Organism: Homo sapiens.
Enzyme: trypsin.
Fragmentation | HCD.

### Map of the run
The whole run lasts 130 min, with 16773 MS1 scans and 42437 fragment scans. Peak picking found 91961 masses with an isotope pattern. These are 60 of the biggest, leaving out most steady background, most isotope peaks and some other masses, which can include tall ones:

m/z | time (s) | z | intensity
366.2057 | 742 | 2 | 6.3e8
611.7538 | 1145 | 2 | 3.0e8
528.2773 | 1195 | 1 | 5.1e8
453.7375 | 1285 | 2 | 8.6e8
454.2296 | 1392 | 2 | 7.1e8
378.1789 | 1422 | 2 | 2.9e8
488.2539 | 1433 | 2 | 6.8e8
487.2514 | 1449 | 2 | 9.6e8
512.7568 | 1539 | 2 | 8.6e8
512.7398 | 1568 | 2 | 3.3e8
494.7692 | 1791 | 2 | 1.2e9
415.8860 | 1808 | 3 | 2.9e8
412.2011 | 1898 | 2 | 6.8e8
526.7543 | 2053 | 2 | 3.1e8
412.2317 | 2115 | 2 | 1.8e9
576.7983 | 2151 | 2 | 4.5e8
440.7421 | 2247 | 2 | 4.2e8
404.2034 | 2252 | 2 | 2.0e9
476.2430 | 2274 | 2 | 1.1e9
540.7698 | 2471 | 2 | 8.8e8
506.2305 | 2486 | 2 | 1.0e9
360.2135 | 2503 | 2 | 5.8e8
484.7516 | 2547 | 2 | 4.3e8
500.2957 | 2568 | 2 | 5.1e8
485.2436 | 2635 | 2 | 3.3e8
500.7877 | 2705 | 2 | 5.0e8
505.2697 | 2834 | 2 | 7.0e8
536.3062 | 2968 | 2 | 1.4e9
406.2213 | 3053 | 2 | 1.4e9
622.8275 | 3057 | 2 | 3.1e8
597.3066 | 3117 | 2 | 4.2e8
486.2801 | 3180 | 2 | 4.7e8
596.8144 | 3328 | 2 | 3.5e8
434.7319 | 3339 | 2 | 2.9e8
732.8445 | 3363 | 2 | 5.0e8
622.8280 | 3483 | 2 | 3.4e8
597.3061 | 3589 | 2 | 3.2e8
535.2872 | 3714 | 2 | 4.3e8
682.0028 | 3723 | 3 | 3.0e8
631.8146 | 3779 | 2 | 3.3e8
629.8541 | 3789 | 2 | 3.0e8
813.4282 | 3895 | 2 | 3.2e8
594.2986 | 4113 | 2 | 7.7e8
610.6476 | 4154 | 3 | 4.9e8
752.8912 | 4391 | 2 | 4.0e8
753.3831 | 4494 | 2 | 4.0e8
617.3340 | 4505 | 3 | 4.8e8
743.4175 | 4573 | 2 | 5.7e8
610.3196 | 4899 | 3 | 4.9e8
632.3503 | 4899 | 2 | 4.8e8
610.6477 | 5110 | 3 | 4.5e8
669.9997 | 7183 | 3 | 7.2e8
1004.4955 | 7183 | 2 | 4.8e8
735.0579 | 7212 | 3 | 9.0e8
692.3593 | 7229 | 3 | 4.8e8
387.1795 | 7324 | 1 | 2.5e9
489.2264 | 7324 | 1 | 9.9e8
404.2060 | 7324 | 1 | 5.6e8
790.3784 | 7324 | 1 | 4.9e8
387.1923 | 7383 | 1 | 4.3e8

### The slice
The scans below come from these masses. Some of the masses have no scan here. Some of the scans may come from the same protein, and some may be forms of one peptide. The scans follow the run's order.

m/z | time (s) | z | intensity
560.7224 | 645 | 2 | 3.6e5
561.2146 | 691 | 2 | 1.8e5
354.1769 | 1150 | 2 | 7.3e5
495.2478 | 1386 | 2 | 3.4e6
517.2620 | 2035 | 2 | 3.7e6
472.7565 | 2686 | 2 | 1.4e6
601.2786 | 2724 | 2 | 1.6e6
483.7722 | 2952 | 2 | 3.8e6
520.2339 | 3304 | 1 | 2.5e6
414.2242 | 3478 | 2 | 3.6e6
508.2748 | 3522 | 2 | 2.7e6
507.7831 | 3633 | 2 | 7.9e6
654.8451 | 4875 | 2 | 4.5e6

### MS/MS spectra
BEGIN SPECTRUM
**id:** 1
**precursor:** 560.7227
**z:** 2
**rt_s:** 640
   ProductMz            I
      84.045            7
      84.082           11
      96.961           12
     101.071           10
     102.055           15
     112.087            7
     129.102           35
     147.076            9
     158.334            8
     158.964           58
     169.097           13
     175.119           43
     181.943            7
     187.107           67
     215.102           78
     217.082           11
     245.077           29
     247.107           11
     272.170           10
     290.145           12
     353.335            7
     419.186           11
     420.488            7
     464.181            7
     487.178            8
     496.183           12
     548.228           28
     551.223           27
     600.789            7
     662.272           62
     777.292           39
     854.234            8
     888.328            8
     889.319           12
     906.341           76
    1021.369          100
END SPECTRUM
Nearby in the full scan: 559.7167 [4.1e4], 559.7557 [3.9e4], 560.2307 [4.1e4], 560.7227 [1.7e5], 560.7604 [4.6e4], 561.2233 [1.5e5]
Potential peptides: {"VDEDNEEDR": "high"}
Source protein: Calcium homeostasis modulator protein 4 (CALHM4, Q5JW98)
Peak identities: 84.045 -> Imm-E-H2O; 102.055 -> Imm-E; 112.087 -> Imm-R-NH3; 175.119 -> y1; 187.107 -> a2; 215.102 -> b2; 217.082 -> internal-DE-CO; 245.077 -> internal-DE; 290.145 -> y2; 419.186 -> y3; 548.228 -> y4; 662.272 -> y5; 777.292 -> y6; 888.328 -> y7-H2O; 889.319 -> y7-NH3; 906.341 -> y7; 1021.369 -> y8

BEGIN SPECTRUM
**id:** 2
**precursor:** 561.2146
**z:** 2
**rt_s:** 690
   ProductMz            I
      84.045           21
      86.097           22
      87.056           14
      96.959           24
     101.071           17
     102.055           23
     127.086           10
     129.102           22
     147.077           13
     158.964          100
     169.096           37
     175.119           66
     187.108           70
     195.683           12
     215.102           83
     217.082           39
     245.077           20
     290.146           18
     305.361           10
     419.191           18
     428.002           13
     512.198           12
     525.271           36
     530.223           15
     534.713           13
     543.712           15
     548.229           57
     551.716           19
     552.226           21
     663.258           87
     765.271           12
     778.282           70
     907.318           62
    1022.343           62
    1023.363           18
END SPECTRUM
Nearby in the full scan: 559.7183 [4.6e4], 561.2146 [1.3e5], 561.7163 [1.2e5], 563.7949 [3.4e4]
Against scan 1, the neutral mass is about 0.98 Da heavier. The peaks in common include that scan's b2, y1, y2, y3 and y4. Shifted by that mass: scan 1's y5 to 663.258, y6 to 778.282, y7 to 907.318, y8 to 1022.343.
Potential peptides: {"VDEDN(+0.98)EEDR": "high"}
Source protein: Calcium homeostasis modulator protein 4 (CALHM4, Q5JW98)
Peak identities: 84.045 -> Imm-E-H2O; 102.055 -> Imm-E; 175.119 -> y1; 187.108 -> a2; 215.102 -> b2; 217.082 -> internal-DE-CO; 245.077 -> internal-DE; 290.146 -> y2; 419.191 -> y3; 530.223 -> y4-H2O; 548.229 -> y4; 663.258 -> y5; 778.282 -> y6; 907.318 -> y7; 1022.343 -> y8

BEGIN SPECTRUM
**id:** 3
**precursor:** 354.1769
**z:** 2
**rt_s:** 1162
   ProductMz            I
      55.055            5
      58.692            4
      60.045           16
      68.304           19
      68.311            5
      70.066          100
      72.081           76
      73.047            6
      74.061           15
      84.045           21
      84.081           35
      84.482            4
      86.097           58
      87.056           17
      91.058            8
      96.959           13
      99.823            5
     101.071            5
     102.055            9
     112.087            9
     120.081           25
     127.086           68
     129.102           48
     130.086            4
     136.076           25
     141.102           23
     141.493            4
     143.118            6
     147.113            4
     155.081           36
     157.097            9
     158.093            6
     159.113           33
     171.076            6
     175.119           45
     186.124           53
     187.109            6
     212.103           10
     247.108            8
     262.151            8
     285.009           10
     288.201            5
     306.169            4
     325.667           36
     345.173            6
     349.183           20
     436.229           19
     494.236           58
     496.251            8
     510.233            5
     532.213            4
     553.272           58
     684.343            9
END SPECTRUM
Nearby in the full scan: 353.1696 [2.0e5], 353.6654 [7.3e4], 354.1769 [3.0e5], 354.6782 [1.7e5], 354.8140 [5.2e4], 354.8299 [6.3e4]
Potential peptides: {"GPGFSSR": "high"}
Source protein: Keratin, type II cytoskeletal 80 (KRT80, Q6KB66) (or a close relative)
Peak identities: 60.045 -> Imm-S; 70.066 -> Imm-P; 112.087 -> Imm-R-NH3; 120.081 -> Imm-F; 127.086 -> a2; 155.081 -> b2; 158.093 -> y1-NH3; 175.119 -> y1; 212.103 -> b3; 262.151 -> y2; 325.667 -> y6^2; 345.173 -> p-H2O^2; 349.183 -> y3; 496.251 -> y4; 553.272 -> y5

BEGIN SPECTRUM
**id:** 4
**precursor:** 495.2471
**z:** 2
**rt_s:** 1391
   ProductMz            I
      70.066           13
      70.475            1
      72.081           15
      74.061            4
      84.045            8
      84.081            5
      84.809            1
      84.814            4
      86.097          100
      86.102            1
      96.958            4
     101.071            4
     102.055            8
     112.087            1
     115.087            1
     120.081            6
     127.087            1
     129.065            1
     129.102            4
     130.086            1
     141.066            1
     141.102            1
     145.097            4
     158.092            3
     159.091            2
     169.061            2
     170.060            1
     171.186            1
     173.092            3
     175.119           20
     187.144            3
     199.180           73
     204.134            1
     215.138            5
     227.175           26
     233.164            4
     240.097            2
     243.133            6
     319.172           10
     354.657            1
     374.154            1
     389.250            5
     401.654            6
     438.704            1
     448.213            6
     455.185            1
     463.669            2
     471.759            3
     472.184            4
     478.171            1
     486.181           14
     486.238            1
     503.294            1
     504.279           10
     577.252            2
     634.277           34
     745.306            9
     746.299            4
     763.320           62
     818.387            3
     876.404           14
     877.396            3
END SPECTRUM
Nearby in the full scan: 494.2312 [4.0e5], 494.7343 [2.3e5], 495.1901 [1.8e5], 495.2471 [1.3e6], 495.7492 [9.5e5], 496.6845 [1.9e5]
Potential peptides: {"LLEGEE(+57.02)SR": "low"}
Source protein: Keratin, type II cytoskeletal 1 (KRT1, P04264) (or a close relative), if the peptide is right
Peak identities: 84.045 -> Imm-E-H2O; 86.097 -> Imm-L/I; 102.055 -> Imm-E; 112.087 -> Imm-R-NH3; 158.092 -> y1-NH3; 175.119 -> y1; 199.180 -> a2; 215.138 -> internal-LE-CO; 227.175 -> b2; 243.133 -> internal-LE; 438.704 -> y7^2; 448.213 -> y3; 486.238 -> p-H2O^2; 577.252 -> y4; 634.277 -> y5; 745.306 -> y6-H2O; 746.299 -> y6-NH3; 763.320 -> y6; 876.404 -> y7

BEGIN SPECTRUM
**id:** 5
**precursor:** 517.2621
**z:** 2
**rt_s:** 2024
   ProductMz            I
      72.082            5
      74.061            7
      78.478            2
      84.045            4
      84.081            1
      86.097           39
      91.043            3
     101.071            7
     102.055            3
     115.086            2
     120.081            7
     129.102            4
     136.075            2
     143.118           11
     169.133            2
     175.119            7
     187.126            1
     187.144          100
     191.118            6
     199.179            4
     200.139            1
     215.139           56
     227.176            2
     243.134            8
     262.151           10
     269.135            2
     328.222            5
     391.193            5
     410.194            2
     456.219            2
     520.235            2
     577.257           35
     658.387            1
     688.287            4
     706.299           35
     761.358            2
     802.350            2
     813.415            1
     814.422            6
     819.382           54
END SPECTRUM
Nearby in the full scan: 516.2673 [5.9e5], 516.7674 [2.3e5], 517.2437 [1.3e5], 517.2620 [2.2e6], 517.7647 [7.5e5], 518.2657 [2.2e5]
Potential peptides: {"TLLEGEESR": "high"}
Source protein: Keratin, type II cytoskeletal 1 (KRT1, P04264) (or a close relative)
Peak identities: 74.061 -> a1; 84.045 -> Imm-E-H2O; 86.097 -> Imm-L/I; 102.055 -> Imm-E; 175.119 -> y1; 187.144 -> a2; 199.179 -> internal-LL-CO; 215.139 -> b2; 227.176 -> internal-LL; 243.134 -> internal-LE; 262.151 -> y2; 328.222 -> b3; 391.193 -> y3; 410.194 -> y7^2; 520.235 -> y4; 577.257 -> y5; 688.287 -> y6-H2O; 706.299 -> y6; 802.350 -> y7-NH3; 819.382 -> y7

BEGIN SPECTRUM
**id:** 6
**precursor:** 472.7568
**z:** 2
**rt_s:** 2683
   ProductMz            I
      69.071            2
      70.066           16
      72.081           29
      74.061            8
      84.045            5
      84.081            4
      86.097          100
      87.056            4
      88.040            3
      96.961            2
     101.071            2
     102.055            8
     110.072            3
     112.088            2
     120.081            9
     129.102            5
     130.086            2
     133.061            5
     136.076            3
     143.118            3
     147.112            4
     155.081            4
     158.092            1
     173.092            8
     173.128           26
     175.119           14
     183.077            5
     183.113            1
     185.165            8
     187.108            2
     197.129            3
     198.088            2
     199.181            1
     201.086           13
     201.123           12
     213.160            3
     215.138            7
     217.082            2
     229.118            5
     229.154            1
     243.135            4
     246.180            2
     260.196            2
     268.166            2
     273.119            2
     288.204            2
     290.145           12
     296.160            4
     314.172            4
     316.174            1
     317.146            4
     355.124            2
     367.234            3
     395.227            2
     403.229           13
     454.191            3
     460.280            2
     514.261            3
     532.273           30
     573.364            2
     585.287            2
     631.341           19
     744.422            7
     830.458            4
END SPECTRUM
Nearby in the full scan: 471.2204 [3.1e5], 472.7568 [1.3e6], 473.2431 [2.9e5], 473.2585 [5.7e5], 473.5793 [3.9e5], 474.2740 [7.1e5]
Potential peptides: {"Q(+0.98)ALVEN(+0.98)LR": "high"}
Source protein: Dual oxidase 1 (DUOX1, Q9NRD9)
Peak identities: 72.081 -> Imm-V; 84.045 -> Imm-E-H2O; 86.097 -> Imm-L/I; 102.055 -> a1; 112.088 -> Imm-R-NH3; 158.092 -> y1-NH3; 173.092 -> a2; 175.119 -> y1; 183.077 -> b2-H2O; 185.165 -> internal-LV-CO; 201.086 -> b2; 201.123 -> internal-VE-CO; 213.160 -> internal-LV; 229.118 -> internal-VE; 288.204 -> y2; 296.160 -> b3-H2O; 314.172 -> b3; 316.174 -> y5^2; 395.227 -> b4-H2O; 403.229 -> y3; 514.261 -> y4-H2O; 532.273 -> y4; 631.341 -> y5; 744.422 -> y6

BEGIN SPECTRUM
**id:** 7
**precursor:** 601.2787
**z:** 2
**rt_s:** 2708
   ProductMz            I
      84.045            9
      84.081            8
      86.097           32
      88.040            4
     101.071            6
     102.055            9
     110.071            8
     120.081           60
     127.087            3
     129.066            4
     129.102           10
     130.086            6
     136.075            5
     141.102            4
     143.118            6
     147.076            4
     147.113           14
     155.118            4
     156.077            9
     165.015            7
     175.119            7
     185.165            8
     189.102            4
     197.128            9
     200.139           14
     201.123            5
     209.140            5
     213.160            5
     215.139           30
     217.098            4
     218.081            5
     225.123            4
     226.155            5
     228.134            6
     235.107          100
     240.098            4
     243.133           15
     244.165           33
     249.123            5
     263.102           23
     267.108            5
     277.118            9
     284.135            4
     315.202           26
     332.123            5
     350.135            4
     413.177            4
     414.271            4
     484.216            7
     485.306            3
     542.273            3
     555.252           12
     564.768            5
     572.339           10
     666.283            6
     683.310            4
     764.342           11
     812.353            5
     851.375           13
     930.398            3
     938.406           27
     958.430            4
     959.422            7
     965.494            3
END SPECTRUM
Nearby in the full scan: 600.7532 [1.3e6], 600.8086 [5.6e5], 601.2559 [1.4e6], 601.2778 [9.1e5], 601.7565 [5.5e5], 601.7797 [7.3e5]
Potential peptides: {"ELFEQAAEQH": "high"}
Source protein: Calcium homeostasis modulator protein 4 (CALHM4, Q5JW98)
Peak identities: 84.045 -> Imm-E-H2O; 86.097 -> Imm-L/I; 101.071 -> Imm-Q; 102.055 -> a1; 110.071 -> Imm-H; 120.081 -> Imm-F; 156.077 -> y1; 215.139 -> a2; 225.123 -> b2-H2O; 243.133 -> b2; 267.108 -> y2-NH3; 284.135 -> y2; 413.177 -> y3; 484.216 -> y4; 555.252 -> y5; 666.283 -> y6-NH3; 683.310 -> y6; 812.353 -> y7; 959.422 -> y8

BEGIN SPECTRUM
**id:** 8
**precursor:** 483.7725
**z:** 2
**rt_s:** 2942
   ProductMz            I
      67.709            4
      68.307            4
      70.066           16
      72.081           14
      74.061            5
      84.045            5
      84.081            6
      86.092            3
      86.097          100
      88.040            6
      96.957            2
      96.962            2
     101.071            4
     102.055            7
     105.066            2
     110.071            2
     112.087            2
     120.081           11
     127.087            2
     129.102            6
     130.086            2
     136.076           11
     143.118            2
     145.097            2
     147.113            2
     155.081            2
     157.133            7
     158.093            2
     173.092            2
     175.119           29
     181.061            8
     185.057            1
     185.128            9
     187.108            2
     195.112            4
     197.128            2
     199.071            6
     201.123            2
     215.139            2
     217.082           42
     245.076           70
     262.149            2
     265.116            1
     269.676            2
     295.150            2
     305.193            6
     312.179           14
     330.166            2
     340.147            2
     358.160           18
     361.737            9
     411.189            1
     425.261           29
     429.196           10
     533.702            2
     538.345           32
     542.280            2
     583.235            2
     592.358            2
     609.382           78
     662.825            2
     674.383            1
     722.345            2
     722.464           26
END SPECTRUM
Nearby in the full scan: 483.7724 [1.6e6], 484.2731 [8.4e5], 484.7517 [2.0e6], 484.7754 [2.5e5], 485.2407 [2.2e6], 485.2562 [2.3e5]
Potential peptides: {"DEIALLHR": "high"}
Source protein: Calcium homeostasis modulator protein 4 (CALHM4, Q5JW98)
Peak identities: 84.045 -> Imm-E-H2O; 86.097 -> Imm-L/I; 88.040 -> a1; 102.055 -> Imm-E; 110.071 -> Imm-H; 112.087 -> Imm-R-NH3; 157.133 -> internal-IA-CO; 158.093 -> y1-NH3; 175.119 -> y1; 185.128 -> internal-IA; 217.082 -> a2; 245.076 -> b2; 269.676 -> y4^2; 295.150 -> y2-NH3; 305.193 -> y5^2; 312.179 -> y2; 330.166 -> a3; 340.147 -> b3-H2O; 358.160 -> b3; 361.737 -> y6^2; 411.189 -> b4-H2O; 425.261 -> y3; 429.196 -> b4; 538.345 -> y4; 542.280 -> b5; 592.358 -> y5-NH3; 609.382 -> y5; 722.464 -> y6

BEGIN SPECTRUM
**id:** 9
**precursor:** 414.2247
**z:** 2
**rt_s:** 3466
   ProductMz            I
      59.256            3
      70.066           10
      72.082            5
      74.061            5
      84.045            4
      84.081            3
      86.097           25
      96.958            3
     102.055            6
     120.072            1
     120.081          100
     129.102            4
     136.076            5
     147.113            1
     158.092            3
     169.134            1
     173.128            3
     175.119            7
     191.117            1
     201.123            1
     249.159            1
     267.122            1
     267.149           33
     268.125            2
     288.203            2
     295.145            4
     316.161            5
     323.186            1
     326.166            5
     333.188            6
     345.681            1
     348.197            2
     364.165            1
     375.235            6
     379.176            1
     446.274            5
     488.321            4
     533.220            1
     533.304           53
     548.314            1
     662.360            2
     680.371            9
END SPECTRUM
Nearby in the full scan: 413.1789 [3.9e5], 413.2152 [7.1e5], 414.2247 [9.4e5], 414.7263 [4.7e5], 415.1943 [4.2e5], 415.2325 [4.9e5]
Potential peptides: {"FFSITGR": "high"}
Source protein: Calcium homeostasis modulator protein 4 (CALHM4, Q5JW98)
Peak identities: 74.061 -> Imm-T; 86.097 -> Imm-L/I; 120.081 -> Imm-F; 158.092 -> y1-NH3; 173.128 -> internal-SI-CO; 175.119 -> y1; 201.123 -> internal-SI; 267.149 -> a2; 295.145 -> b2; 316.161 -> y3-NH3; 333.188 -> y3; 364.165 -> b3-H2O; 446.274 -> y4; 533.304 -> y5; 662.360 -> y6-H2O; 680.371 -> y6

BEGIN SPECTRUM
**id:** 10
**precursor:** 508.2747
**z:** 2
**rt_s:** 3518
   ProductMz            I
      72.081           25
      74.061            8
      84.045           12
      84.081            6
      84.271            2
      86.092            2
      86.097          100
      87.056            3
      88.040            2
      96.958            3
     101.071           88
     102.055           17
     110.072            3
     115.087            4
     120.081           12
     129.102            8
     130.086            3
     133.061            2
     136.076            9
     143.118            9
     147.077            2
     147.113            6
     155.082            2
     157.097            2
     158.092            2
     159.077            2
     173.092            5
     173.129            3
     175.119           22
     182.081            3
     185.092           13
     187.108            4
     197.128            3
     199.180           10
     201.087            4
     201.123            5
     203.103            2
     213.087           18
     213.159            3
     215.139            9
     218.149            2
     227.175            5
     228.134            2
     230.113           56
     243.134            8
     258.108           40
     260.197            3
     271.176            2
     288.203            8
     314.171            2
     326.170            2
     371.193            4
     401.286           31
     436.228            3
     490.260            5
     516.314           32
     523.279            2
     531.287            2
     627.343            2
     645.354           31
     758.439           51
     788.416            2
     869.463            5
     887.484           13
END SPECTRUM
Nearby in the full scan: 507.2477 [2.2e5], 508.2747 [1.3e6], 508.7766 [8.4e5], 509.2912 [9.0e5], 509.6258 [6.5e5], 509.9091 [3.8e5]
Potential peptides: {"EQIEN(+0.98)LLR": "high"}
Source protein: Glucose 1,6-bisphosphate synthase (PGM2L1, Q6PCE3)
Peak identities: 84.045 -> Imm-E-H2O; 86.097 -> Imm-L/I; 101.071 -> Imm-Q; 102.055 -> a1; 158.092 -> y1-NH3; 175.119 -> y1; 199.180 -> internal-LL-CO; 215.139 -> internal-IE-CO; 227.175 -> internal-LL; 230.113 -> a2; 243.134 -> internal-IE; 258.108 -> b2; 271.176 -> y2-NH3; 288.203 -> y2; 371.193 -> b3; 401.286 -> y3; 516.314 -> y4; 627.343 -> y5-H2O; 645.354 -> y5; 758.439 -> y6

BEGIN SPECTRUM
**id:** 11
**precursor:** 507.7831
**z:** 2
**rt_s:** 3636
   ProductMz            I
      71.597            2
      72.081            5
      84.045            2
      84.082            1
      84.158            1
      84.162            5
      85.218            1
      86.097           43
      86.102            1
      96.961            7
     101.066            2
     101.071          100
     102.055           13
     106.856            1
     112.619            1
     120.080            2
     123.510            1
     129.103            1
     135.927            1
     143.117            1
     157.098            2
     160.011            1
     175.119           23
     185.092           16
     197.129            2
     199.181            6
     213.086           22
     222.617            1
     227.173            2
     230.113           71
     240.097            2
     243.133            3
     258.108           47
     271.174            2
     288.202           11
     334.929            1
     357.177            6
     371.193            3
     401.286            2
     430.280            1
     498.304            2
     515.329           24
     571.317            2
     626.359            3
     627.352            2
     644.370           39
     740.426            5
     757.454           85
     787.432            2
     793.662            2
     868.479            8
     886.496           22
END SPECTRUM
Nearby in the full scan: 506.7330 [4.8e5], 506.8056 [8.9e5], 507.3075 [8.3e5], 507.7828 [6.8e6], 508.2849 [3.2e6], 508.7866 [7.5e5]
Compared with scan 10, the neutral mass is about 0.98 Da lighter. Recurring here: that scan's b2, b3, y1, y2 and y3. Moved by the same mass: scan 10's y4 to 515.329, y5 to 644.370, y6 to 757.454.
Potential peptides: {"EQIENLLR": "high"}
Source protein: Glucose 1,6-bisphosphate synthase (PGM2L1, Q6PCE3)
Peak identities: 84.045 -> Imm-E-H2O; 86.097 -> Imm-L/I; 101.071 -> Imm-Q; 102.055 -> a1; 175.119 -> y1; 199.181 -> internal-LL-CO; 227.173 -> internal-LL; 230.113 -> a2; 240.097 -> b2-H2O; 243.133 -> internal-IE; 258.108 -> b2; 271.174 -> y2-NH3; 288.202 -> y2; 357.177 -> internal-IEN; 371.193 -> b3; 401.286 -> y3; 498.304 -> y4-NH3; 515.329 -> y4; 626.359 -> y5-H2O; 644.370 -> y5; 740.426 -> y6-NH3; 757.454 -> y6; 868.479 -> y7-NH3

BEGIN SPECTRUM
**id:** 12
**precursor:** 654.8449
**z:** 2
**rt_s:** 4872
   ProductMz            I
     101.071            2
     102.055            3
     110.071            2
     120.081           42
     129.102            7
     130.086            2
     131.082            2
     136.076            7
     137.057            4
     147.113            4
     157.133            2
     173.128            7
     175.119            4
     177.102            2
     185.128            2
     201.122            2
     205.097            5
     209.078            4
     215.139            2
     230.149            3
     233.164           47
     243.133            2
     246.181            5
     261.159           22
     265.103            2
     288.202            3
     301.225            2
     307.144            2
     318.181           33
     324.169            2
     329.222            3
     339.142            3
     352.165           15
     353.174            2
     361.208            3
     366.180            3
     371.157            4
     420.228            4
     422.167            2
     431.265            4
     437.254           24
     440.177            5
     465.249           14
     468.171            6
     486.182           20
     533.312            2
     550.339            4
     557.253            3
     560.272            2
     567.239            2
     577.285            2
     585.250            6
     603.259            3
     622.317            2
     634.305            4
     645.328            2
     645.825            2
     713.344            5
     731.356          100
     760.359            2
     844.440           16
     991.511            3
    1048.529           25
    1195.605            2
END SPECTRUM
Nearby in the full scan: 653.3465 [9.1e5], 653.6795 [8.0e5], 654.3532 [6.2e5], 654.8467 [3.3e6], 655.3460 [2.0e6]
Potential peptides: {"LFGFIPGSEDVK": "high"}
Source protein: Calcium homeostasis modulator protein 4 (CALHM4, Q5JW98)
Peak identities: 102.055 -> Imm-E; 120.081 -> Imm-F; 129.102 -> y1-H2O; 130.086 -> y1-NH3; 147.113 -> y1; 177.102 -> internal-FG-CO; 205.097 -> internal-FG; 233.164 -> a2; 246.181 -> y2; 261.159 -> b2; 318.181 -> b3; 352.165 -> internal-FGF; 361.208 -> y3; 366.180 -> y7^2; 371.157 -> internal-PGSE; 437.254 -> a4; 465.249 -> b4; 486.182 -> internal-PGSED; 577.285 -> y5; 585.250 -> internal-PGSEDV; 634.305 -> y6; 713.344 -> y7-H2O; 731.356 -> y7; 844.440 -> y8; 991.511 -> y9; 1048.529 -> y10; 1195.605 -> y11

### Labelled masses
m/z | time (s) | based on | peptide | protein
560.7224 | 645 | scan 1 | VDEDNEEDR | CALHM4
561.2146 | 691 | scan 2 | VDEDN(+0.98)EEDR | CALHM4
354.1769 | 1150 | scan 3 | GPGFSSR | KRT80 (or a close relative)
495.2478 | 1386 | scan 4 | LLEGEE(+57.02)SR (only a guess) | KRT1 (or a close relative), if the peptide is right
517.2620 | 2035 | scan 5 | TLLEGEESR | KRT1 (or a close relative)
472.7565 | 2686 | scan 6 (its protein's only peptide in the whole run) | Q(+0.98)ALVEN(+0.98)LR | DUOX1 (rests on one peptide)
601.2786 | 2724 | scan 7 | ELFEQAAEQH | CALHM4
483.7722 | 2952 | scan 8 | DEIALLHR | CALHM4
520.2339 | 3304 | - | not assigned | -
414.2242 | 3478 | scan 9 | FFSITGR | CALHM4
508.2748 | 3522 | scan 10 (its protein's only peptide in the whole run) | EQIEN(+0.98)LLR | PGM2L1 (rests on one peptide)
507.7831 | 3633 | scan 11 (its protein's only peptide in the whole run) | EQIENLLR | PGM2L1 (rests on one peptide)
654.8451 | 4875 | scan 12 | LFGFIPGSEDVK | CALHM4

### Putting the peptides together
- Scans 1, 2, 7, 8, 9 and 12: 5 peptides of Calcium homeostasis modulator protein 4 (CALHM4, Q5JW98). These scans cover residues 104-110, 175-182, 230-239, 251-262 and 298-306 of its 314 residues.